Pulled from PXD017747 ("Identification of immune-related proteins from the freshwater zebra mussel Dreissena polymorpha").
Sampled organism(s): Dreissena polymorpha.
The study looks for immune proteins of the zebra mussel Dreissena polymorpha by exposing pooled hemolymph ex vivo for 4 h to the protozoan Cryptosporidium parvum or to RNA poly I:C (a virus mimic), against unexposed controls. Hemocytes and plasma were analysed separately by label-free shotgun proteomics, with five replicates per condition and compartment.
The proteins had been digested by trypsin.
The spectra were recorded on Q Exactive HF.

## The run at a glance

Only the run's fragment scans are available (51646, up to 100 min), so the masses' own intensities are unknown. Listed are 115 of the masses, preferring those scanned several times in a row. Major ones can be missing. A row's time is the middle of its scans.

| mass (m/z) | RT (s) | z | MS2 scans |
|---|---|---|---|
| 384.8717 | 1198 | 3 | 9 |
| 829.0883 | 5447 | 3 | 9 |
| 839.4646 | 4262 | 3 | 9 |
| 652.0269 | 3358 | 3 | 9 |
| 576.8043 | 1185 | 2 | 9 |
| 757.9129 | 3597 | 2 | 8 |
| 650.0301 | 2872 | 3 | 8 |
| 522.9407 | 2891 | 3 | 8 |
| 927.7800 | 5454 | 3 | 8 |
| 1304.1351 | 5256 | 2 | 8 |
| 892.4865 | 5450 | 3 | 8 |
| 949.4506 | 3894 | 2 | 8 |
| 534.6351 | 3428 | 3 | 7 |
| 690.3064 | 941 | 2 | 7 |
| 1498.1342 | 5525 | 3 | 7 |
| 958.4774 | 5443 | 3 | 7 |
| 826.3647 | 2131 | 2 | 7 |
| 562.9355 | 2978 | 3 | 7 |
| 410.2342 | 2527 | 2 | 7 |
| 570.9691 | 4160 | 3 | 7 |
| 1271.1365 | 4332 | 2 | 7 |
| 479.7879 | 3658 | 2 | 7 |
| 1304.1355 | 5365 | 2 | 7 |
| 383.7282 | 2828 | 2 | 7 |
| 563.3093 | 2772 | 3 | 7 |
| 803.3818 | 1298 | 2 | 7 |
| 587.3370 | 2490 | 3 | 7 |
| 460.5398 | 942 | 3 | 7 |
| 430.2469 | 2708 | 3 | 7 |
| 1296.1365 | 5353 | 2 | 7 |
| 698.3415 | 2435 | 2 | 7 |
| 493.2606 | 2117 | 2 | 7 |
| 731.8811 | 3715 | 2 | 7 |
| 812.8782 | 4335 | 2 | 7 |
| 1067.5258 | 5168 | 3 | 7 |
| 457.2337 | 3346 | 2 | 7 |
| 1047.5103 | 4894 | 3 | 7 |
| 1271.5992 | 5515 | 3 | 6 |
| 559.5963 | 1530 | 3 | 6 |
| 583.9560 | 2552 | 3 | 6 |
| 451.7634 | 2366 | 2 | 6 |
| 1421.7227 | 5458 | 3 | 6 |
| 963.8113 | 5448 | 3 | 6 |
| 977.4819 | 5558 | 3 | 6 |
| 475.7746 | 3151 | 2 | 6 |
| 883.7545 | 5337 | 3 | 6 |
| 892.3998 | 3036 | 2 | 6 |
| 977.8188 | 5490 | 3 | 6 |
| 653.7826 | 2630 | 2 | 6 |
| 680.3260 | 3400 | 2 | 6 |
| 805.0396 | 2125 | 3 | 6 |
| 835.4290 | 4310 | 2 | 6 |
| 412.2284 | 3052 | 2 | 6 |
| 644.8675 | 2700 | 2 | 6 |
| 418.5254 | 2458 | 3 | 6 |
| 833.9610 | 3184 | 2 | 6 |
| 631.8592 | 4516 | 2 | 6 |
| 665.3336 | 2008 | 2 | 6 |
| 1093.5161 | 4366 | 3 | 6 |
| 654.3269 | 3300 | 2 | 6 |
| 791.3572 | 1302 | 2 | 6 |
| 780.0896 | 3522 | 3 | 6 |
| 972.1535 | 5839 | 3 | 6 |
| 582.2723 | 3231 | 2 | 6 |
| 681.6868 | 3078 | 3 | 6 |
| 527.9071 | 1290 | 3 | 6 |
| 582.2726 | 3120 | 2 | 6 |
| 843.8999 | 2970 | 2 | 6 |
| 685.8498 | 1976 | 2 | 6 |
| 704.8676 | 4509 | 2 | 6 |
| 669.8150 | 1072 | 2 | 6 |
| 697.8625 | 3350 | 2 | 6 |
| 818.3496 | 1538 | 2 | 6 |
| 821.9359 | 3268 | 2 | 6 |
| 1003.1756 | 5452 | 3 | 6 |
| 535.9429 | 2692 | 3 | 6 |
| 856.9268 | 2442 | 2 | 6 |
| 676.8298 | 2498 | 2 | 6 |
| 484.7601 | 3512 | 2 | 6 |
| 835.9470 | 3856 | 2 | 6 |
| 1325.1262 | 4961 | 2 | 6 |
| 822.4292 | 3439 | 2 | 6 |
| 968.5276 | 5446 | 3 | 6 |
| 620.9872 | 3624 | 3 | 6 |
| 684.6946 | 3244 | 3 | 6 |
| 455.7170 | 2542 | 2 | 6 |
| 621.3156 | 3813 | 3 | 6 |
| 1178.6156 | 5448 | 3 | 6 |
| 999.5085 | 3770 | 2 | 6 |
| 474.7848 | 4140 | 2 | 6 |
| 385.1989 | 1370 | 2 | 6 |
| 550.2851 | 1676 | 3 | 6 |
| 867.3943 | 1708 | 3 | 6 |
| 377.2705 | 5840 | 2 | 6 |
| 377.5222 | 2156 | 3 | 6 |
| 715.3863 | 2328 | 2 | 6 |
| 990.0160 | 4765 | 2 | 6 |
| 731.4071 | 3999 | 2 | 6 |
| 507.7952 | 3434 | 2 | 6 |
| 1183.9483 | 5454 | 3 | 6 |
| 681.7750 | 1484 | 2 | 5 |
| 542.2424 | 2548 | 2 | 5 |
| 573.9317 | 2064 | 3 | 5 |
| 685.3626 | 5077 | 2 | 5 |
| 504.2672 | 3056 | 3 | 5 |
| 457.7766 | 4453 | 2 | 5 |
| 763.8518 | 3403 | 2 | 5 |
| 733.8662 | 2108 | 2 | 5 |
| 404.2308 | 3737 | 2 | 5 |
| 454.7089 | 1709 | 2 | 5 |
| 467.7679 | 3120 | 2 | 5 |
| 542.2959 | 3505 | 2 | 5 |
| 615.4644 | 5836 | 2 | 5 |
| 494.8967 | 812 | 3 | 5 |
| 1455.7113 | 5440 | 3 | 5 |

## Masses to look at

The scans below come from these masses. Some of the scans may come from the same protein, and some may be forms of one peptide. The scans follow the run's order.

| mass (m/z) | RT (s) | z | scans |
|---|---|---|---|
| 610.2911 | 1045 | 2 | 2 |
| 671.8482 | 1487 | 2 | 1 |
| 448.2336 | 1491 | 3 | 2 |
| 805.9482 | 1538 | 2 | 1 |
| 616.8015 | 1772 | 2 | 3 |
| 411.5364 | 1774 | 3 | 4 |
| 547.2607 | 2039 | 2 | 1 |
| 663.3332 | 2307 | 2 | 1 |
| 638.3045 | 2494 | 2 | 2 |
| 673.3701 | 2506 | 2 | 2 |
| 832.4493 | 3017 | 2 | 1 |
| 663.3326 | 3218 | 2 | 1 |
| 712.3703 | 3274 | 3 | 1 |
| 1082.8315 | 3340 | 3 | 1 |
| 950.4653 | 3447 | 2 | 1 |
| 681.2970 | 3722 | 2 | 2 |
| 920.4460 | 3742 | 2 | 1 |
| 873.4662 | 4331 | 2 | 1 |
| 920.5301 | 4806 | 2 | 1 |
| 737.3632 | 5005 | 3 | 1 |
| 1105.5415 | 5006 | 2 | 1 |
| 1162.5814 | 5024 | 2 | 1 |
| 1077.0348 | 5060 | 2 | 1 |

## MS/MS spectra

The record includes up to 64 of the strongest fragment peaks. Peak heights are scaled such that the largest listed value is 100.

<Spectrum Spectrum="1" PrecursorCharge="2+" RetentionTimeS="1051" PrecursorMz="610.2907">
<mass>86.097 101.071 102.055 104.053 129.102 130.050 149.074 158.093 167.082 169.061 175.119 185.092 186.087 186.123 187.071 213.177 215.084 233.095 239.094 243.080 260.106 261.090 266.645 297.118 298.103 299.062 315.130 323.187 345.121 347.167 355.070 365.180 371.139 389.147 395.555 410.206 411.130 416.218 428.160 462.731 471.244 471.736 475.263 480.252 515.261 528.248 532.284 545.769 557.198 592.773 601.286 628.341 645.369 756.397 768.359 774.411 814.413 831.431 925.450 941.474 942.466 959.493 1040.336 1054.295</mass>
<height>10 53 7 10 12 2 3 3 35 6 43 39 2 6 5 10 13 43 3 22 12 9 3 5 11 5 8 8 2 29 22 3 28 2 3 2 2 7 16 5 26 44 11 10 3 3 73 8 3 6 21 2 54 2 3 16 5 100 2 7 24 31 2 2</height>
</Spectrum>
Possible identities:
* EMQGELGKGDR - 0.99
Protein: NTR domain-containing protein (DPMN_187031, A0A9D4DN93)
Fragment assignments:
m/z 86.097: imm(L/I)
m/z 101.071: imm(Q)
m/z 102.055: a_1
m/z 104.053: imm(M)
m/z 158.093: y_1-NH3
m/z 169.061: int GE-H2O
m/z 175.119: y_1
m/z 186.087: int QG
m/z 186.123: int GK
m/z 187.071: int GE
m/z 233.095: a_2
m/z 243.080: b_2-H2O
m/z 260.106: int MQ
m/z 261.090: b_2
m/z 266.645: y_5 2+
m/z 297.118: int QGE-H2O
m/z 315.130: int QGE
m/z 323.187: y_6 2+
m/z 347.167: y_3
m/z 371.139: b_3-H2O
m/z 389.147: b_3
m/z 416.218: y_8 2+
m/z 428.160: b_4-H2O
m/z 471.244: y_9-H2O 2+
m/z 471.736: y_9-NH3 2+
m/z 475.263: y_4
m/z 480.252: y_9 2+
m/z 515.261: y_5-NH3
m/z 532.284: y_5
m/z 545.769: y_10 2+
m/z 557.198: b_5-H2O
m/z 601.286: precursor-H2O 2+
m/z 628.341: y_6-NH3
m/z 645.369: y_6
m/z 756.397: y_7-H2O
m/z 774.411: y_7
m/z 831.431: y_8
m/z 941.474: y_9-H2O
m/z 942.466: y_9-NH3
m/z 959.493: y_9

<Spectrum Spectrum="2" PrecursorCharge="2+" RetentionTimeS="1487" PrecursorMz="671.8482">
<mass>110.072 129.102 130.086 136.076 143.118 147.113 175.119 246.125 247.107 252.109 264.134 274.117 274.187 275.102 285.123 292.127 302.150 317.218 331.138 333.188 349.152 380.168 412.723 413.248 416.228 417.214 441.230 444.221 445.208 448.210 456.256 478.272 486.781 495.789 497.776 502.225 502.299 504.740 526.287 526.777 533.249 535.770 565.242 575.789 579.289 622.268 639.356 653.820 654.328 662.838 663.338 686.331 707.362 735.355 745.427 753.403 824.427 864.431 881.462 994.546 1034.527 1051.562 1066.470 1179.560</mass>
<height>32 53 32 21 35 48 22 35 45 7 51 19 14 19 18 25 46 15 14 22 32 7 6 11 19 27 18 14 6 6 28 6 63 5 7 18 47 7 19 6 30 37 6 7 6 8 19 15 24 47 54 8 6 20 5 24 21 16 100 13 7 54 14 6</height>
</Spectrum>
Possible identities:
* QYGIGANHGQGIK - 0.99
Protein: NTR domain-containing protein (DPMN_187031, A0A9D4DN93)
Fragment assignments:
m/z 110.072: imm(H)
m/z 129.102: y_1-H2O
m/z 130.086: y_1-NH3
m/z 136.076: imm(Y)
m/z 147.113: y_1
m/z 252.109: int NH
m/z 264.134: a_2
m/z 274.117: b_2-H2O
m/z 275.102: b_2-NH3
m/z 292.127: b_2
m/z 317.218: y_3
m/z 331.138: b_3-H2O
m/z 349.152: b_3
m/z 380.168: int GANH
m/z 412.723: y_8 2+
m/z 441.230: y_9 2+
m/z 444.221: b_4-H2O
m/z 445.208: b_4-NH3
m/z 497.776: y_10 2+
m/z 502.225: b_5-NH3
m/z 502.299: y_5
m/z 504.740: b_10-H2O 2+
m/z 526.287: y_11 2+
m/z 533.249: b_11-H2O 2+
m/z 639.356: y_6
m/z 662.838: precursor-H2O 2+
m/z 663.338: precursor-NH3 2+
m/z 686.331: b_7-H2O
m/z 753.403: y_7
m/z 824.427: y_8
m/z 864.431: y_9-NH3
m/z 881.462: y_9
m/z 994.546: y_10
m/z 1034.527: y_11-NH3
m/z 1051.562: y_11
m/z 1066.470: b_11-NH3
m/z 1179.560: b_12-NH3

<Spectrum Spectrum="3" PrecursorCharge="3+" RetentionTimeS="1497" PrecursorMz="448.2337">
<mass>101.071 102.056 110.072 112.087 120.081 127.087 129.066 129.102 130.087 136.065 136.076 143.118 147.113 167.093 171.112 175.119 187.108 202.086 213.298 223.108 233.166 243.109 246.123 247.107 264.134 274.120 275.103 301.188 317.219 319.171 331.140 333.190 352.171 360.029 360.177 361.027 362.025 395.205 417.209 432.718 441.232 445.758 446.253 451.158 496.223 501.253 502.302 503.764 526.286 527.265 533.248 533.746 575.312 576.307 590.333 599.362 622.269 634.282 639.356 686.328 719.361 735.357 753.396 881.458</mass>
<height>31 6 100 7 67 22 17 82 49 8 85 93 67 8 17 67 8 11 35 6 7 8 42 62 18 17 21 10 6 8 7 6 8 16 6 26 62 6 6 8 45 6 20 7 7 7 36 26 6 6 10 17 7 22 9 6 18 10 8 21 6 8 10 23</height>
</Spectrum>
The same neutral mass as scan 2, at another charge and at about the same time. The peaks in common include that scan's y_1, y_3, y_5, y_6, y_7, y_9, y_9 2+ and y_11 2+.
Possible identities:
* QYGIGANHGQGIK - 0.99
Protein: NTR domain-containing protein (DPMN_187031, A0A9D4DN93)
Fragment assignments:
m/z 101.071: a_1
m/z 110.072: imm(H)
m/z 129.066: int GA
m/z 129.102: y_1-H2O
m/z 130.087: y_1-NH3
m/z 136.076: imm(Y)
m/z 143.118: int GI-CO
m/z 147.113: y_1
m/z 171.112: int GI
m/z 243.109: int GAN
m/z 264.134: a_2
m/z 274.120: b_2-H2O
m/z 275.103: b_2-NH3
m/z 317.219: y_3
m/z 331.140: b_3-H2O
m/z 432.718: y_9-NH3 2+
m/z 441.232: y_9 2+
m/z 501.253: b_5-H2O
m/z 502.302: y_5
m/z 526.286: y_11 2+
m/z 533.248: b_11-H2O 2+
m/z 533.746: b_11-NH3 2+
m/z 639.356: y_6
m/z 686.328: b_7-H2O
m/z 753.396: y_7
m/z 881.458: y_9

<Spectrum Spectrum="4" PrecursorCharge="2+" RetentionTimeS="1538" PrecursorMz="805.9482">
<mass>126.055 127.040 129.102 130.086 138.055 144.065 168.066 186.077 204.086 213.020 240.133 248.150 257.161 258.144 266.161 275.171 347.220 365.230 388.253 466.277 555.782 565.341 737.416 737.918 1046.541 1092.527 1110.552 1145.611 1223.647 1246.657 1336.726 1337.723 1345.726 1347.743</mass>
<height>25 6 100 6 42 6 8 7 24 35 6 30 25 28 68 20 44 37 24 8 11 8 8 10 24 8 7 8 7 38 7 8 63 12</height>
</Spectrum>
Possible identities:
* HKVTVNSENTLLQK - 0.99
Protein: NTR domain-containing protein (DPMN_187031, A0A9D4DN93)
Fragment assignments:
m/z 129.102: y_1-H2O
m/z 130.086: y_1-NH3
m/z 248.150: b_2-H2O
m/z 257.161: y_2-H2O
m/z 258.144: y_2-NH3
m/z 266.161: b_2
m/z 275.171: y_2
m/z 347.220: b_3-H2O
m/z 365.230: b_3
m/z 388.253: y_3
m/z 466.277: b_4
m/z 555.782: b_10 2+
m/z 565.341: b_5
m/z 737.416: y_13 2+
m/z 737.918: y_13 2+ isotope
m/z 1046.541: y_9
m/z 1092.527: b_10-H2O
m/z 1110.552: b_10
m/z 1145.611: y_10
m/z 1223.647: b_11
m/z 1246.657: y_11
m/z 1336.726: b_12
m/z 1337.723: b_12 isotope
m/z 1345.726: y_12

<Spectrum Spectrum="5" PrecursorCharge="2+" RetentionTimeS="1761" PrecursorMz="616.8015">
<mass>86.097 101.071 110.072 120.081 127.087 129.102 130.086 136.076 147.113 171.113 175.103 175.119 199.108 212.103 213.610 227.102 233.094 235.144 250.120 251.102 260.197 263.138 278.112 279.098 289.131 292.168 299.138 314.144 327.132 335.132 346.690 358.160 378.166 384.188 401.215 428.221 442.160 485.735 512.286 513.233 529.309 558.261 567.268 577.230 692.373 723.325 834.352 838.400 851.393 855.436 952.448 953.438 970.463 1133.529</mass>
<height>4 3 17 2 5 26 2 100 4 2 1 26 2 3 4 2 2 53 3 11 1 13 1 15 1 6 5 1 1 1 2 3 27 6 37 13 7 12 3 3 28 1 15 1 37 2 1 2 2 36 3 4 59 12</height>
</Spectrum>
Possible identities:
* VYDYYKPER - 0.99
Protein: NTR domain-containing protein (DPMN_187031, A0A9D4DN93)
Fragment assignments:
m/z 136.076: imm(Y)
m/z 175.119: y_1
m/z 199.108: int PE-CO
m/z 227.102: int PE
m/z 235.144: a_2
m/z 251.102: int YD-CO
m/z 263.138: b_2
m/z 279.098: int YD
m/z 292.168: int YK
m/z 299.138: int YY-CO
m/z 327.132: int YY
m/z 346.690: y_5 2+
m/z 378.166: b_3
m/z 384.188: y_3-NH3
m/z 401.215: y_3
m/z 428.221: y_6 2+
m/z 442.160: int YDY
m/z 485.735: y_7 2+
m/z 512.286: y_4-NH3
m/z 529.309: y_4
m/z 558.261: y_8-H2O 2+
m/z 567.268: y_8 2+
m/z 692.373: y_5
m/z 855.436: y_6
m/z 952.448: y_7-H2O
m/z 953.438: y_7-NH3
m/z 970.463: y_7
m/z 1133.529: y_8

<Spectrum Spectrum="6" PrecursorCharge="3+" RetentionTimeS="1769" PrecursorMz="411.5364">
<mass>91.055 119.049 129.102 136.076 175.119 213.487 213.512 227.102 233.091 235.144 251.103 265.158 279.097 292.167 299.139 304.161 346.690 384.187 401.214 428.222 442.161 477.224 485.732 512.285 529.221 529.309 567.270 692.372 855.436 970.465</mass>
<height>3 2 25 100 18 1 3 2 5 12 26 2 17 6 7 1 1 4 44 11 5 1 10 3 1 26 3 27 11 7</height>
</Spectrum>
Same neutral mass as scan 5, in a different charge state and at about the same time. Recurring here: scan 5's y_4, y_5, y_5 2+, y_6, y_6 2+, y_7, y_7 2+ and y_8 2+.
Possible identities:
* VYDYYKPER - 0.99
Protein: NTR domain-containing protein (DPMN_187031, A0A9D4DN93)
Fragment assignments:
m/z 136.076: imm(Y)
m/z 175.119: y_1
m/z 227.102: int PE
m/z 235.144: a_2
m/z 251.103: int YD-CO
m/z 265.158: y_4 2+
m/z 279.097: int YD
m/z 292.167: int YK
m/z 304.161: y_2
m/z 346.690: y_5 2+
m/z 384.187: y_3-NH3
m/z 401.214: y_3
m/z 428.222: y_6 2+
m/z 442.161: int YDY
m/z 477.224: y_7-NH3 2+
m/z 485.732: y_7 2+
m/z 512.285: y_4-NH3
m/z 529.309: y_4
m/z 567.270: y_8 2+
m/z 692.372: y_5
m/z 855.436: y_6
m/z 970.465: y_7

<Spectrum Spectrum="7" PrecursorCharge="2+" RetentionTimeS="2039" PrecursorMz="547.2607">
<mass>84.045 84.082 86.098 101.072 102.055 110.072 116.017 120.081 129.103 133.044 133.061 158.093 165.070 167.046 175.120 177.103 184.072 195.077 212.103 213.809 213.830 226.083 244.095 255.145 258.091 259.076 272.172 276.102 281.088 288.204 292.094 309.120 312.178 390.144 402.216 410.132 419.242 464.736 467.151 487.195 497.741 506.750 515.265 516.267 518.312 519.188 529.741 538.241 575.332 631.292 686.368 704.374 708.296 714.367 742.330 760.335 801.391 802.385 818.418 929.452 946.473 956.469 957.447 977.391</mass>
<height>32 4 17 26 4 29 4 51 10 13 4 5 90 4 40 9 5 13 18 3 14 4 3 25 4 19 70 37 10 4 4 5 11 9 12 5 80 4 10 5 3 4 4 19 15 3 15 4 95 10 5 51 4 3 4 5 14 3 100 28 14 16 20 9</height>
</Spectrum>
Possible identities:
* M[+15.9949]QNEGVFPR - 0.99
Protein: NTR domain-containing protein (DPMN_187031, A0A9D4DN93)
Fragment assignments:
m/z 84.045: imm(E-H2O)
m/z 101.072: imm(Q)
m/z 102.055: imm(E)
m/z 120.081: imm(F)
m/z 158.093: y_1-NH3
m/z 175.120: y_1
m/z 212.103: b_2-CH4SO
m/z 226.083: int NE-H2O
m/z 244.095: int NE
m/z 255.145: y_2-NH3
m/z 258.091: b_2-H2O
m/z 259.076: b_2-NH3
m/z 272.172: y_2
m/z 276.102: b_2
m/z 390.144: b_3
m/z 402.216: y_3-NH3
m/z 419.242: y_3
m/z 464.736: y_8-H2O 2+
m/z 518.312: y_4
m/z 519.188: b_4
m/z 575.332: y_5
m/z 686.368: y_6-H2O
m/z 704.374: y_6
m/z 801.391: y_7-NH3
m/z 818.418: y_7
m/z 929.452: y_8-NH3
m/z 946.473: y_8

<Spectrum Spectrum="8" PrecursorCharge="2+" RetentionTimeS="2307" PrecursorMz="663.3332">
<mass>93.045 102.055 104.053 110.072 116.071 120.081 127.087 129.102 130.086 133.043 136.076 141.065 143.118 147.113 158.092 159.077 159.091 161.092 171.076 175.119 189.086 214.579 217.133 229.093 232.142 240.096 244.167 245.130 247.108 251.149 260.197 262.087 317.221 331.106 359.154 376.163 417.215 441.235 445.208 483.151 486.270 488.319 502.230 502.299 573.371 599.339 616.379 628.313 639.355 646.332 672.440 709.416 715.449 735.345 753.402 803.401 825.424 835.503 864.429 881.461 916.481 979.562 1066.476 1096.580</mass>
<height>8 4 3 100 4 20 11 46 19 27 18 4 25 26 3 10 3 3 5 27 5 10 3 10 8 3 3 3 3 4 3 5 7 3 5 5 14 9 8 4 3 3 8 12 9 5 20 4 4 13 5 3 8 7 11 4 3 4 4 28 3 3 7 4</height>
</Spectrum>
Against scan 3, this peptide measures about 17.03 Da lighter. Shared peaks include scan 3's y_1, y_3, y_5, y_6, y_7, y_9 and y_9 2+.
Possible identities:
* [-17.0265]-QYGIGANHGQGIK - 0.99
Protein: NTR domain-containing protein (DPMN_187031, A0A9D4DN93)
Fragment assignments:
m/z 110.072: imm(H)
m/z 129.102: y_1-H2O
m/z 130.086: y_1-NH3
m/z 136.076: imm(Y)
m/z 147.113: y_1
m/z 247.108: a_2
m/z 260.197: y_2
m/z 317.221: y_3
m/z 417.215: a_4
m/z 441.235: y_9 2+
m/z 445.208: b_4
m/z 502.230: b_5
m/z 502.299: y_5
m/z 639.355: y_6
m/z 753.402: y_7
m/z 864.429: y_9-NH3
m/z 881.461: y_9
m/z 1066.476: b_11

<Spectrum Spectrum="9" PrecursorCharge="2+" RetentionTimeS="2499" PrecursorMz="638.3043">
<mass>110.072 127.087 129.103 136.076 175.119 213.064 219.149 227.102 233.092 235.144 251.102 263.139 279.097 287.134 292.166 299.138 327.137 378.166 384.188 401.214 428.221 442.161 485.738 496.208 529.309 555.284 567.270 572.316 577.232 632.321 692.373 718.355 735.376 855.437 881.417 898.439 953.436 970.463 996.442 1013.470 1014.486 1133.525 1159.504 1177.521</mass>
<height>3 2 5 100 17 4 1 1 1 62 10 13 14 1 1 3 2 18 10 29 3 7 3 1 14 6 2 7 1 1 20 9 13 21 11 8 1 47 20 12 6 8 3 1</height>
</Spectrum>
Possible identities: unknown

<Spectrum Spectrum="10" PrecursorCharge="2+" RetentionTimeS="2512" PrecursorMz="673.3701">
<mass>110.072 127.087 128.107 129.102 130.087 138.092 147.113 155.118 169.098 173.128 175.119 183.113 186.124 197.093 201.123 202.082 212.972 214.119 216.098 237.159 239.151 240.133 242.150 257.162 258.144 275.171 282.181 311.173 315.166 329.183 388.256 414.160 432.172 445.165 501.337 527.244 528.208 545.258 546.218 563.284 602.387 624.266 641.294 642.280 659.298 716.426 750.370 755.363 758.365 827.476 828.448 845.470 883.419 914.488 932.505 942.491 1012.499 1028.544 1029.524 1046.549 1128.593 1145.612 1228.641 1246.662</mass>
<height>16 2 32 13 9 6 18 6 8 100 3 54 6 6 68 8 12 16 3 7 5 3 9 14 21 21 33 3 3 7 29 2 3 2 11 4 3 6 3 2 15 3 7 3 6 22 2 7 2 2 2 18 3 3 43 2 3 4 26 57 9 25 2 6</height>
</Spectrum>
Relative to scan 4, the neutral mass is about 265.16 Da lighter. Shared peaks include scan 4's y_2, y_3, y_9, y_10 and y_11. Moved by the same mass: scan 4's b_4 to 201.123 (b_2 here).
Possible identities:
* VTVNSENTLLQK - 0.99
Protein: NTR domain-containing protein (DPMN_187031, A0A9D4DN93)
Fragment assignments:
m/z 129.102: y_1-H2O
m/z 130.087: y_1-NH3
m/z 147.113: y_1
m/z 173.128: a_2
m/z 183.113: b_2-H2O
m/z 186.124: int VN-CO
m/z 201.123: b_2
m/z 202.082: int NS
m/z 214.119: int VN
m/z 216.098: int NT
m/z 242.150: int LQ
m/z 257.162: y_2-H2O
m/z 258.144: y_2-NH3
m/z 275.171: y_2
m/z 282.181: b_3-H2O
m/z 311.173: int NTL-H2O
m/z 315.166: int TVN
m/z 329.183: int NTL
m/z 388.256: y_3
m/z 432.172: int SENT
m/z 445.165: int NSEN
m/z 501.337: y_4
m/z 602.387: y_5
m/z 716.426: y_6
m/z 828.448: y_7-NH3
m/z 845.470: y_7
m/z 914.488: y_8-H2O
m/z 932.505: y_8
m/z 1028.544: y_9-H2O
m/z 1029.524: y_9-NH3
m/z 1046.549: y_9
m/z 1128.593: y_10-NH3
m/z 1145.612: y_10
m/z 1228.641: y_11-H2O
m/z 1246.662: y_11

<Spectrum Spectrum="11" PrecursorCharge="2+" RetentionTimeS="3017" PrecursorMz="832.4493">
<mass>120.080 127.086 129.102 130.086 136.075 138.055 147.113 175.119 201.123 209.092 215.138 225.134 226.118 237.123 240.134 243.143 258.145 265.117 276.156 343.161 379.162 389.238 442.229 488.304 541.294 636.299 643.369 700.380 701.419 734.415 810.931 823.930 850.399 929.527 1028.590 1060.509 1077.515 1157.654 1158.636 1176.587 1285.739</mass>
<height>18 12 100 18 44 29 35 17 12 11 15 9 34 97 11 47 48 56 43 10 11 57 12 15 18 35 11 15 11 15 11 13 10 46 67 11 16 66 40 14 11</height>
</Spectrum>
Possible identities:
* TYNKEVDLNVVIEK - 0.99
Protein: NTR domain-containing protein (DPMN_187031, A0A9D4DN93)
Fragment assignments:
m/z 129.102: y_1-H2O
m/z 130.086: y_1-NH3
m/z 136.075: imm(Y)
m/z 147.113: y_1
m/z 237.123: a_2
m/z 243.143: int NK
m/z 258.145: y_2-H2O
m/z 265.117: b_2
m/z 276.156: y_2
m/z 343.161: int DLN
m/z 379.162: b_3
m/z 389.238: y_3
m/z 442.229: int VDLN
m/z 488.304: y_4
m/z 636.299: b_5
m/z 643.369: y_11 2+
m/z 700.380: y_12 2+
m/z 701.419: y_6
m/z 823.930: precursor-NH3 2+
m/z 850.399: b_7
m/z 929.527: y_8
m/z 1028.590: y_9
m/z 1060.509: b_9-NH3
m/z 1077.515: b_9
m/z 1157.654: y_10
m/z 1176.587: b_10
m/z 1285.739: y_11

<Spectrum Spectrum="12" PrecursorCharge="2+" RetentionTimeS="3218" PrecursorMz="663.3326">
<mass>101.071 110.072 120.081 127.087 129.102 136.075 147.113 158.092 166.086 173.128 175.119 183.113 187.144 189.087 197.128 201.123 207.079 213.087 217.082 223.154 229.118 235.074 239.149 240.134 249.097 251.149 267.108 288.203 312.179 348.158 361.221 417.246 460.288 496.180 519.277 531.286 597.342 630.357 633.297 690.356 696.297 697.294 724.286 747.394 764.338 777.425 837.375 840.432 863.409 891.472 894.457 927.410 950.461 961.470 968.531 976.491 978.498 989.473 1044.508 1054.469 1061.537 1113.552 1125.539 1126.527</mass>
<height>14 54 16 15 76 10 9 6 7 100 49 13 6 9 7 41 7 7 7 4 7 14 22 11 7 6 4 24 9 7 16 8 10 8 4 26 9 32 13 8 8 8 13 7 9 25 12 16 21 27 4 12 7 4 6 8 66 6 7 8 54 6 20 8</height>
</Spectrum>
Possible identities:
* TVM[+15.9949]SNFVNELR - 0.99
Protein: NTR domain-containing protein (DPMN_187031, A0A9D4DN93)
Fragment assignments:
m/z 120.081: imm(F)
m/z 158.092: y_1-NH3
m/z 173.128: a_2
m/z 175.119: y_1
m/z 183.113: b_2-H2O
m/z 201.123: b_2
m/z 207.079: int M[+15.9949]S-CO
m/z 235.074: int M[+15.9949]S
m/z 288.203: y_2
m/z 348.158: b_3
m/z 417.246: y_3
m/z 531.286: y_4
m/z 630.357: y_5
m/z 696.297: b_6
m/z 777.425: y_6
m/z 891.472: y_7
m/z 961.470: y_8-NH3
m/z 978.498: y_8
m/z 1061.537: y_9-CH4SO
m/z 1125.539: y_9

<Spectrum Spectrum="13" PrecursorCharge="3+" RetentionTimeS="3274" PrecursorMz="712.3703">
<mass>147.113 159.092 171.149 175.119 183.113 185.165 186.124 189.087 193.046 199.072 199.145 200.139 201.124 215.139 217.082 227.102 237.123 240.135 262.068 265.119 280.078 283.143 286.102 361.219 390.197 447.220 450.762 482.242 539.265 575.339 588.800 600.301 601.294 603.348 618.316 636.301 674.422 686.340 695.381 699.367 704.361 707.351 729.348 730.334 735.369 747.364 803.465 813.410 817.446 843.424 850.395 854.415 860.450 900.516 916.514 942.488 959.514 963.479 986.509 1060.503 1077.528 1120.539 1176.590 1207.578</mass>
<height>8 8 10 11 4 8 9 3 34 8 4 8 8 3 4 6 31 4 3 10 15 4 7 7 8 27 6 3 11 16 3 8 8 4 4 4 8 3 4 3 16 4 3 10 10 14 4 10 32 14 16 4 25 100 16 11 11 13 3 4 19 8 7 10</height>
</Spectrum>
Against scan 11, this peptide measures about 471.21 Da heavier. The peaks in common include that scan's b_2, b_5, b_7, b_9, b_10 and y_1. Moved by the same mass: that scan's y_2 to 747.364 (y_6 here), y_3 to 860.450 (y_7 here), y_4 to 959.514 (y_8 here).
Possible identities:
* TYNKEVDLNVVIEK[+43.0058]GNEK - 0.90
Protein: NTR domain-containing protein (DPMN_187031, A0A9D4DN93)
Fragment assignments:
m/z 147.113: y_1
m/z 171.149: int VV-CO
m/z 199.145: int VV
m/z 237.123: a_2
m/z 265.119: b_2
m/z 390.197: y_3
m/z 447.220: y_4
m/z 482.242: b_8 2+
m/z 539.265: b_9 2+
m/z 588.800: b_10 2+
m/z 601.294: y_5-NH3
m/z 618.316: y_5
m/z 636.301: b_5
m/z 729.348: y_6-H2O
m/z 730.334: y_6-NH3
m/z 735.369: b_6
m/z 747.364: y_6
m/z 843.424: y_7-NH3
m/z 850.395: b_7
m/z 860.450: y_7
m/z 942.488: y_8-NH3
m/z 959.514: y_8
m/z 963.479: b_8
m/z 1060.503: b_9-NH3
m/z 1077.528: b_9
m/z 1176.590: b_10

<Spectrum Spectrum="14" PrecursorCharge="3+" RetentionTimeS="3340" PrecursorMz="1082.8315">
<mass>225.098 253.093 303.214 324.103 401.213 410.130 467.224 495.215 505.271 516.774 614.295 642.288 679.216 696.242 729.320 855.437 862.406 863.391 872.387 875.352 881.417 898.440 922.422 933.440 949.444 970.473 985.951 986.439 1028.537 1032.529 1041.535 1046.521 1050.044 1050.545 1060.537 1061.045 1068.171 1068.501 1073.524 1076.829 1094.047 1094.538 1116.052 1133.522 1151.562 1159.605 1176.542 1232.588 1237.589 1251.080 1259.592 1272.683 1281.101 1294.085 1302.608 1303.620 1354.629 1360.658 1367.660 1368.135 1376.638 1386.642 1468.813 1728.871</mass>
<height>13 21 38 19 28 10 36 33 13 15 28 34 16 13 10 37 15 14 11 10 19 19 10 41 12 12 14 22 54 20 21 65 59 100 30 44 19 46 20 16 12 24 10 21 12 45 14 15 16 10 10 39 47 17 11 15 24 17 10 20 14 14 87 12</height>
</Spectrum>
Possible identities: unassigned

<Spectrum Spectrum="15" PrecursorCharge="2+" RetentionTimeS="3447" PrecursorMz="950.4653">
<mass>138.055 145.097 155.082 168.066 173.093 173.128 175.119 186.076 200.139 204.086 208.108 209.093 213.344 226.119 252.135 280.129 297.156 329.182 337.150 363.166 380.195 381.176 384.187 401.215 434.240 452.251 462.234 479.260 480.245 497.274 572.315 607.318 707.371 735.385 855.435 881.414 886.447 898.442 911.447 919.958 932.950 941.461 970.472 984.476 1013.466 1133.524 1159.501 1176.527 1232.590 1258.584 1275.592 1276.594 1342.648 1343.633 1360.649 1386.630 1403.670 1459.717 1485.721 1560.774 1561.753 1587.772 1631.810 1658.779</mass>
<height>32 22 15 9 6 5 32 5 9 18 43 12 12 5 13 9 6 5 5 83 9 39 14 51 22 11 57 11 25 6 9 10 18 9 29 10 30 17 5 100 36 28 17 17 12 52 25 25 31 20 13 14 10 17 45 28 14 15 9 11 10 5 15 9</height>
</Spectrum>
Possible identities:
* QPATVQVYDYYK[+43.0058]PER - 0.90
Protein: NTR domain-containing protein (DPMN_187031, A0A9D4DN93)
Fragment assignments:
m/z 145.097: int AT-CO
m/z 155.082: int AT-H2O
m/z 173.093: int AT
m/z 175.119: y_1
m/z 208.108: b_2-H2O
m/z 209.093: b_2-NH3
m/z 226.119: b_2
m/z 280.129: b_3-NH3
m/z 297.156: b_3
m/z 329.182: int TVQ
m/z 380.195: b_4-H2O
m/z 381.176: b_4-NH3
m/z 384.187: y_3-NH3
m/z 401.215: y_3
m/z 479.260: b_5-H2O
m/z 480.245: b_5-NH3
m/z 497.274: b_5
m/z 572.315: y_4
m/z 607.318: b_6-H2O
m/z 707.371: b_7-NH3
m/z 735.385: y_5
m/z 881.414: y_6-NH3
m/z 886.447: y_14 2+
m/z 898.442: y_6
m/z 941.461: precursor-H2O 2+
m/z 984.476: b_9-H2O
m/z 1013.466: y_7
m/z 1159.501: y_8-NH3
m/z 1176.527: y_8
m/z 1258.584: y_9-NH3
m/z 1275.592: y_9
m/z 1276.594: y_9 isotope
m/z 1386.630: y_10-NH3
m/z 1403.670: y_10
m/z 1485.721: y_11-NH3

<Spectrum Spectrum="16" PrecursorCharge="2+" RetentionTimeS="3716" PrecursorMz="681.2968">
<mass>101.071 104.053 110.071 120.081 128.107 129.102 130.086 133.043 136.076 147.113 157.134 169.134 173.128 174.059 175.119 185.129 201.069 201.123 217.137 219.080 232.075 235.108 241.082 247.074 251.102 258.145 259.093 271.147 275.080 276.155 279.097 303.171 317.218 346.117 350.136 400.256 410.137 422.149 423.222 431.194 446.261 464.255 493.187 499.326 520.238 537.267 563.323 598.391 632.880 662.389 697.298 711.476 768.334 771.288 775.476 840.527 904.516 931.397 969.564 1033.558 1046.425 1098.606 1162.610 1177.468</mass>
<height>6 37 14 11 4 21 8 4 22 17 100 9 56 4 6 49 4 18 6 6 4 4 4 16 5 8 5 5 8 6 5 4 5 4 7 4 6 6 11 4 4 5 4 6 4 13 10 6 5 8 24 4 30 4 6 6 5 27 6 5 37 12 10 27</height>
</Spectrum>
Possible identities:
* ALMDYAC[+57.0215]NFEK - 0.99
Protein: NTR domain-containing protein (DPMN_187031, A0A9D4DN93)
Fragment assignments:
m/z 104.053: imm(M)
m/z 120.081: imm(F)
m/z 129.102: y_1-H2O
m/z 130.086: y_1-NH3
m/z 133.043: imm(C(cam))
m/z 136.076: imm(Y)
m/z 147.113: y_1
m/z 157.134: a_2
m/z 185.129: b_2
m/z 219.080: int MD-CO
m/z 232.075: int AC[+57.0215]
m/z 235.108: int YA
m/z 247.074: int MD
m/z 251.102: int DY-CO
m/z 258.145: y_2-H2O
m/z 275.080: int C[+57.0215]N
m/z 276.155: y_2
m/z 279.097: int DY
m/z 346.117: int AC[+57.0215]N
m/z 350.136: int DYA
m/z 410.137: int MDY
m/z 422.149: int C[+57.0215]NF
m/z 423.222: y_3
m/z 431.194: b_4
m/z 493.187: int AC[+57.0215]NF
m/z 520.238: y_4-NH3
m/z 537.267: y_4
m/z 697.298: y_5
m/z 768.334: y_6
m/z 931.397: y_7
m/z 1046.425: y_8
m/z 1177.468: y_9

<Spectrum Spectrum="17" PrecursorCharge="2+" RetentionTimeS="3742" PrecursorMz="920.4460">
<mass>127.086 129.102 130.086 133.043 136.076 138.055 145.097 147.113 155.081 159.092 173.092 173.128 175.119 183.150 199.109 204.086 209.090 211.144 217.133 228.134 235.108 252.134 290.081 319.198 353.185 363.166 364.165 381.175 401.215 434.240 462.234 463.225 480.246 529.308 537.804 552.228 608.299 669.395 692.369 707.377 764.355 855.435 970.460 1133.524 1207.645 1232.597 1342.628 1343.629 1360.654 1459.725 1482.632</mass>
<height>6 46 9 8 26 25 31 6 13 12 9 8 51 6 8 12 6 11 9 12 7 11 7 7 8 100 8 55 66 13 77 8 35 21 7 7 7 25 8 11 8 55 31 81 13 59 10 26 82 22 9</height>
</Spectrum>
Relative to scan 5, the neutral mass is about 607.29 Da heavier. Recurring here: scan 5's y_1, y_3, y_4, y_5, y_6, y_7 and y_8.
Possible identities:
* [-17.0265]-QPATVQVYDYYKPER - 0.99
Protein: NTR domain-containing protein (DPMN_187031, A0A9D4DN93)
Fragment assignments:
m/z 136.076: imm(Y)
m/z 145.097: int AT-CO
m/z 155.081: int AT-H2O
m/z 173.092: int AT
m/z 175.119: y_1
m/z 209.090: b_2
m/z 228.134: int VQ
m/z 252.134: a_3
m/z 353.185: a_4
m/z 363.166: b_4-H2O
m/z 381.175: b_4
m/z 401.215: y_3
m/z 462.234: b_5-H2O
m/z 463.225: b_5-NH3
m/z 480.246: b_5
m/z 529.308: y_4
m/z 608.299: b_6
m/z 692.369: y_5
m/z 707.377: b_7
m/z 855.435: y_6
m/z 970.460: y_7
m/z 1133.524: y_8
m/z 1232.597: y_9
m/z 1342.628: y_10-H2O
m/z 1343.629: y_10-NH3
m/z 1360.654: y_10
m/z 1459.725: y_11

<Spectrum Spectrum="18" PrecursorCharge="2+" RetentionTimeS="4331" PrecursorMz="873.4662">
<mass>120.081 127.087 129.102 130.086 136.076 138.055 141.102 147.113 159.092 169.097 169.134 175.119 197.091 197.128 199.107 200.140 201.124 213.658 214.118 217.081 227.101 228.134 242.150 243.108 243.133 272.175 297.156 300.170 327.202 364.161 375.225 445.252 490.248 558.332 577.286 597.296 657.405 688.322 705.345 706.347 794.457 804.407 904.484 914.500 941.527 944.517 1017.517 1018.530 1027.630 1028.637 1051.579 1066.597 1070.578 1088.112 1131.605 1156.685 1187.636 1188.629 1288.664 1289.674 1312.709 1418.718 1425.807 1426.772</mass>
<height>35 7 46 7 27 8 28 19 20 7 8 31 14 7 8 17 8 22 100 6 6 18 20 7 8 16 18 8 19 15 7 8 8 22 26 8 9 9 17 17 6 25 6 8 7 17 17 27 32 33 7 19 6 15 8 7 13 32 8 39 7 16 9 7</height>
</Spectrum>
Possible identities:
* VNLETGINVVQSDLDK via the M+2 peak - 0.99
Protein: NTR domain-containing protein (DPMN_187031, A0A9D4DN93)
Fragment assignments:
m/z 129.102: y_1-H2O
m/z 130.086: y_1-NH3
m/z 147.113: y_1
m/z 197.091: b_2-NH3
m/z 214.118: b_2
m/z 327.202: b_3
m/z 375.225: y_3
m/z 490.248: y_4
m/z 577.286: y_5
m/z 597.296: b_6-NH3
m/z 688.322: y_6-NH3
m/z 705.345: y_6
m/z 706.347: y_6 isotope
m/z 804.407: y_7
m/z 1017.517: y_9
m/z 1187.636: y_11
m/z 1188.629: y_11 isotope
m/z 1288.664: y_12
m/z 1289.674: y_12 isotope

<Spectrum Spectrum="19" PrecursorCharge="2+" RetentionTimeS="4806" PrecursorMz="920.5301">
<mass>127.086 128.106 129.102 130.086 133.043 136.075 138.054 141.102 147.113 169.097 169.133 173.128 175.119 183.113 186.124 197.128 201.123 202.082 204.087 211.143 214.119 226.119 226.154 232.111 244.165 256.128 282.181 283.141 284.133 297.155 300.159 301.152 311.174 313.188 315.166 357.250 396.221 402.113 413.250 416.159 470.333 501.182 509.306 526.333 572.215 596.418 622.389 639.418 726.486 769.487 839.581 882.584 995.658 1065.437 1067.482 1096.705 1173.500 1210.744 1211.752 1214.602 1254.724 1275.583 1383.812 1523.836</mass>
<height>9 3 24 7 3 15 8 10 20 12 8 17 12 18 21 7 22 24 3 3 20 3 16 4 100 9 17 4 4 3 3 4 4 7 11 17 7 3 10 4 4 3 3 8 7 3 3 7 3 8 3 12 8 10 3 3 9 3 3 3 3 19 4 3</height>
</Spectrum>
Against scan 10, the neutral mass is about 494.32 Da heavier. Recurring here: scan 10's b_2 and y_1. Shifted by that mass: that scan's y_2 to 769.487 (y_6 here), y_3 to 882.584 (y_7 here), y_4 to 995.658 (y_8 here), y_5 to 1096.705 (y_9 here), y_6 to 1210.744 (y_10 here).
Possible identities:
* VTVNSENTLLQK[+43.0058]LIPK - 0.90
Protein: NTR domain-containing protein (DPMN_187031, A0A9D4DN93)
Fragment assignments:
m/z 129.102: y_1-H2O
m/z 130.086: y_1-NH3
m/z 147.113: y_1
m/z 173.128: a_2
m/z 183.113: b_2-H2O
m/z 186.124: int VN-CO
m/z 201.123: b_2
m/z 202.082: int NS
m/z 211.143: int IP
m/z 214.119: int VN
m/z 226.154: y_2-H2O
m/z 244.165: y_2
m/z 282.181: b_3-H2O
m/z 283.141: int VNS-H2O
m/z 297.155: int TVN-H2O
m/z 301.152: int VNS
m/z 315.166: int TVN
m/z 357.250: y_3
m/z 396.221: b_4-H2O
m/z 413.250: int LQK[+43.0058]
m/z 470.333: y_4
m/z 526.333: int LLQK[+43.0058]
m/z 769.487: y_6
m/z 882.584: y_7
m/z 995.658: y_8
m/z 1096.705: y_9
m/z 1210.744: y_10
m/z 1211.752: y_10 isotope
m/z 1523.836: y_13-NH3

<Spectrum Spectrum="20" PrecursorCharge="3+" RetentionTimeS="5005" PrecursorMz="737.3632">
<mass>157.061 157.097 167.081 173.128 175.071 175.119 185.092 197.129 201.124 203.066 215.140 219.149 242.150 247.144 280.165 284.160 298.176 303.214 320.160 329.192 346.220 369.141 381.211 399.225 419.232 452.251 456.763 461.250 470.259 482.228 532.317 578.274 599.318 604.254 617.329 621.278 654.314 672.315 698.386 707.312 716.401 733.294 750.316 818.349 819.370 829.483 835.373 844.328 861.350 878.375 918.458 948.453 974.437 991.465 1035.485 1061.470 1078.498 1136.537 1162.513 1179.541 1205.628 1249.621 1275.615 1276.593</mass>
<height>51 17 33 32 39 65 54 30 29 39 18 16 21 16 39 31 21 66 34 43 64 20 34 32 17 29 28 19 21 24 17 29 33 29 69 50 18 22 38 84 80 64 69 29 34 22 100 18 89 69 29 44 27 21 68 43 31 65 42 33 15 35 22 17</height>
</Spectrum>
Possible identities: unassigned

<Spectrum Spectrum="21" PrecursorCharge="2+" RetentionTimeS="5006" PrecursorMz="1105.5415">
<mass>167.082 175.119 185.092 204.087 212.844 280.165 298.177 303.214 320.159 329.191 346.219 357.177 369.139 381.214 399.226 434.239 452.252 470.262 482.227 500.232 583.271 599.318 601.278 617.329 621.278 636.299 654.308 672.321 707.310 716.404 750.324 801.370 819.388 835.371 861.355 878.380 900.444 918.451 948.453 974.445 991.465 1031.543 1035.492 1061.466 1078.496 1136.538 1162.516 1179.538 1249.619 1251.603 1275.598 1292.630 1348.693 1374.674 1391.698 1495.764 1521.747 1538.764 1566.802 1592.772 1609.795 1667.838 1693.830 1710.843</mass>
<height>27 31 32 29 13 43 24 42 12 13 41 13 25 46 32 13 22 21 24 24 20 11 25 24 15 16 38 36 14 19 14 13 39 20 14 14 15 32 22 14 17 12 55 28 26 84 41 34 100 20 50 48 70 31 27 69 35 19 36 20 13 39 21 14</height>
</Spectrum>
Possible identities:
* SDPSLTAFVLTSLQE[+57.0215]C[+57.0215]TQR - 0.25
Protein: NTR domain-containing protein (DPMN_187031, A0A9D4DN93), if the peptide is right
Fragment assignments:
m/z 167.082: int PS-H2O
m/z 175.119: y_1
m/z 185.092: int PS
m/z 280.165: int PSL-H2O
m/z 298.177: int PSL
m/z 320.159: int TAF
m/z 369.139: b_4-H2O
m/z 399.226: int PSLT
m/z 470.262: int PSLTA
m/z 482.227: b_5-H2O
m/z 500.232: b_5
m/z 583.271: b_6-H2O
m/z 601.278: b_6
m/z 617.329: int PSLTAF
m/z 654.308: b_7-H2O
m/z 672.321: b_7
m/z 750.324: y_5
m/z 801.370: b_8-H2O
m/z 819.388: b_8
m/z 861.355: y_6-NH3
m/z 878.380: y_6
m/z 900.444: b_9-H2O
m/z 918.451: b_9
m/z 974.445: y_7-NH3
m/z 991.465: y_7
m/z 1031.543: b_10
m/z 1061.466: y_8-NH3
m/z 1078.496: y_8
m/z 1162.516: y_9-NH3
m/z 1179.538: y_9
m/z 1275.598: y_10-NH3
m/z 1292.630: y_10
m/z 1374.674: y_11-NH3
m/z 1391.698: y_11
m/z 1521.747: y_12-NH3
m/z 1538.764: y_12
m/z 1592.772: y_13-NH3
m/z 1609.795: y_13
m/z 1693.830: y_14-NH3
m/z 1710.843: y_14

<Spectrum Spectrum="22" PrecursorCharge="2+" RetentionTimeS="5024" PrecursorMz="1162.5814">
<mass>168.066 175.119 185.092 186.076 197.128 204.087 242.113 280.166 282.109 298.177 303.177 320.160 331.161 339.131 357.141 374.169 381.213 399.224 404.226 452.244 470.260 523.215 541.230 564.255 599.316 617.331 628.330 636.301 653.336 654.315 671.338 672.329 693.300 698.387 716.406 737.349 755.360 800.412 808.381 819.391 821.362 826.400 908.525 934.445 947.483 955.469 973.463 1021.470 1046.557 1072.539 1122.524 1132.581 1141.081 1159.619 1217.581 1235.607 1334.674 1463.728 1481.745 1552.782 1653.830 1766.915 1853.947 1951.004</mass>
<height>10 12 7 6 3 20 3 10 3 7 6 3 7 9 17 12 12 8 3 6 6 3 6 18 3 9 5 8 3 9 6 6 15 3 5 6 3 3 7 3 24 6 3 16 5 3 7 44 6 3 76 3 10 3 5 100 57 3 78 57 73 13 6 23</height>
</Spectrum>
Possible identities:
* K[+43.0058]SDPSLTAFVLTSLQEC[+57.0215]TQR - 0.60
* [+43.0058]-KSDPSLTAFVLTSLQEC[+57.0215]TQR - 0.30
The fragments leave the site open.
Protein: NTR domain-containing protein (DPMN_187031, A0A9D4DN93)
Fragment assignments, taking the likeliest candidate:
m/z 175.119: y_1
m/z 185.092: int PS
m/z 242.113: b_2-NH3
m/z 280.166: int PSL-H2O
m/z 298.177: int PSL
m/z 303.177: y_2
m/z 320.160: int TAF
m/z 357.141: b_3-NH3
m/z 374.169: b_3
m/z 399.224: int PSLT
m/z 404.226: y_3
m/z 470.260: int PSLTA
m/z 541.230: b_5-NH3
m/z 564.255: y_4
m/z 617.331: int PSLTAF
m/z 654.315: b_6-NH3
m/z 671.338: b_6
m/z 693.300: y_5
m/z 755.360: b_7-NH3
m/z 821.362: y_6
m/z 826.400: b_8-NH3
m/z 934.445: y_7
m/z 973.463: b_9-NH3
m/z 1021.470: y_8
m/z 1072.539: b_10-NH3
m/z 1122.524: y_9
m/z 1235.607: y_10
m/z 1334.674: y_11
m/z 1463.728: y_12-H2O
m/z 1481.745: y_12
m/z 1552.782: y_13
m/z 1653.830: y_14
m/z 1766.915: y_15
m/z 1853.947: y_16
m/z 1951.004: y_17

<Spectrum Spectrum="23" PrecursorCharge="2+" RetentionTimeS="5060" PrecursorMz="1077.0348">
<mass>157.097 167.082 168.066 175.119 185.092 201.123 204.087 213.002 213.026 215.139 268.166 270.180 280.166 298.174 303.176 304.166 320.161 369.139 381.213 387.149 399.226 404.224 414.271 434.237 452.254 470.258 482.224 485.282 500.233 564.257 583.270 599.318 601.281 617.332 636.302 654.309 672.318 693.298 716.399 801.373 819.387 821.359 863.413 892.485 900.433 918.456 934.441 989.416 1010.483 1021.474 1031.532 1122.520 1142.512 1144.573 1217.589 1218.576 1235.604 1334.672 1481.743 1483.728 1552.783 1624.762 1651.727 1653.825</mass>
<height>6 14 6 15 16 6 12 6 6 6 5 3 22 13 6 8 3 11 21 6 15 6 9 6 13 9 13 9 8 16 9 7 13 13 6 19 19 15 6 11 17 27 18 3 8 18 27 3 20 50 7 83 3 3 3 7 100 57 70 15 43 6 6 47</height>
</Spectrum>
Possible identities:
* SDPSLTAFVLTSLQEC[+57.0215]TQR - 0.99
Protein: NTR domain-containing protein (DPMN_187031, A0A9D4DN93)
Fragment assignments:
m/z 157.097: int PS-CO
m/z 167.082: int PS-H2O
m/z 175.119: y_1
m/z 185.092: int PS
m/z 201.123: int SL
m/z 215.139: int LT
m/z 280.166: int PSL-H2O
m/z 298.174: int PSL
m/z 303.176: y_2
m/z 320.161: int TAF
m/z 369.139: b_4-H2O
m/z 387.149: b_4
m/z 399.226: int PSLT
m/z 404.224: y_3
m/z 470.258: int PSLTA
m/z 482.224: b_5-H2O
m/z 500.233: b_5
m/z 564.257: y_4
m/z 583.270: b_6-H2O
m/z 601.281: b_6
m/z 617.332: int PSLTAF
m/z 654.309: b_7-H2O
m/z 672.318: b_7
m/z 693.298: y_5
m/z 801.373: b_8-H2O
m/z 819.387: b_8
m/z 821.359: y_6
m/z 918.456: b_9
m/z 934.441: y_7
m/z 1021.474: y_8
m/z 1031.532: b_10
m/z 1122.520: y_9
m/z 1217.589: y_10-H2O
m/z 1218.576: y_10-NH3
m/z 1235.604: y_10
m/z 1334.672: y_11
m/z 1481.743: y_12
m/z 1552.783: y_13
m/z 1653.825: y_14

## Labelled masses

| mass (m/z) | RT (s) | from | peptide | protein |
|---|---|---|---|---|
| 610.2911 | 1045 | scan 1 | EMQGELGKGDR | NTR domain-containing protein (A0A9D4DN93) |
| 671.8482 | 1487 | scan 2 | QYGIGANHGQGIK | NTR domain-containing protein (A0A9D4DN93) |
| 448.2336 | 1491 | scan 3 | QYGIGANHGQGIK | NTR domain-containing protein (A0A9D4DN93) |
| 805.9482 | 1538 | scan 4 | HKVTVNSENTLLQK | NTR domain-containing protein (A0A9D4DN93) |
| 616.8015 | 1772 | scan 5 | VYDYYKPER | NTR domain-containing protein (A0A9D4DN93) |
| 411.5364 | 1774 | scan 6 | VYDYYKPER | NTR domain-containing protein (A0A9D4DN93) |
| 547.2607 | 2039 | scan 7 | M[+15.9949]QNEGVFPR | NTR domain-containing protein (A0A9D4DN93) |
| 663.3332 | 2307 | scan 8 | [-17.0265]-QYGIGANHGQGIK | NTR domain-containing protein (A0A9D4DN93) |
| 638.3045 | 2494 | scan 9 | no label | - |
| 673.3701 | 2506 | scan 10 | VTVNSENTLLQK | NTR domain-containing protein (A0A9D4DN93) |
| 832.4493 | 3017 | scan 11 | TYNKEVDLNVVIEK | NTR domain-containing protein (A0A9D4DN93) |
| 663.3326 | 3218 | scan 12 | TVM[+15.9949]SNFVNELR | NTR domain-containing protein (A0A9D4DN93) |
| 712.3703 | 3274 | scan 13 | TYNKEVDLNVVIEK[+43.0058]GNEK | NTR domain-containing protein (A0A9D4DN93) |
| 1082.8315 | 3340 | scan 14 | no label | - |
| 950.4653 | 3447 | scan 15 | QPATVQVYDYYK[+43.0058]PER | NTR domain-containing protein (A0A9D4DN93) |
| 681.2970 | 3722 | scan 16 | ALMDYAC[+57.0215]NFEK | NTR domain-containing protein (A0A9D4DN93) |
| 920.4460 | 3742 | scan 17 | [-17.0265]-QPATVQVYDYYKPER | NTR domain-containing protein (A0A9D4DN93) |
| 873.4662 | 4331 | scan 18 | VNLETGINVVQSDLDK via the M+2 peak | NTR domain-containing protein (A0A9D4DN93) |
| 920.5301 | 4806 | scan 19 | VTVNSENTLLQK[+43.0058]LIPK | NTR domain-containing protein (A0A9D4DN93) |
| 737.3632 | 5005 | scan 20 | no label | - |
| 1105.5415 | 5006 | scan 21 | SDPSLTAFVLTSLQE[+57.0215]C[+57.0215]TQR (only a guess) | NTR domain-containing protein (A0A9D4DN93), if the peptide is right |
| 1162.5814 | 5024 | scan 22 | K[+43.0058]SDPSLTAFVLTSLQEC[+57.0215]TQR (site uncertain) | NTR domain-containing protein (A0A9D4DN93) |
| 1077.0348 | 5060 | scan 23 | SDPSLTAFVLTSLQEC[+57.0215]TQR | NTR domain-containing protein (A0A9D4DN93) |

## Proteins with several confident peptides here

- Scans 1, 2, 3, 4, 5, 6, 7, 8, 10, 11, 12, 13, 15, 16, 17, 18, 19, 22 and 23: 15 peptides of NTR domain-containing protein (DPMN_187031, A0A9D4DN93). These scans cover residues 940-970, 1102-1137, 1258-1282, 1323-1337, 1342-1354, 1404-1414 and 1517-1527 of its 1534 residues. Scan 21 may belong here too.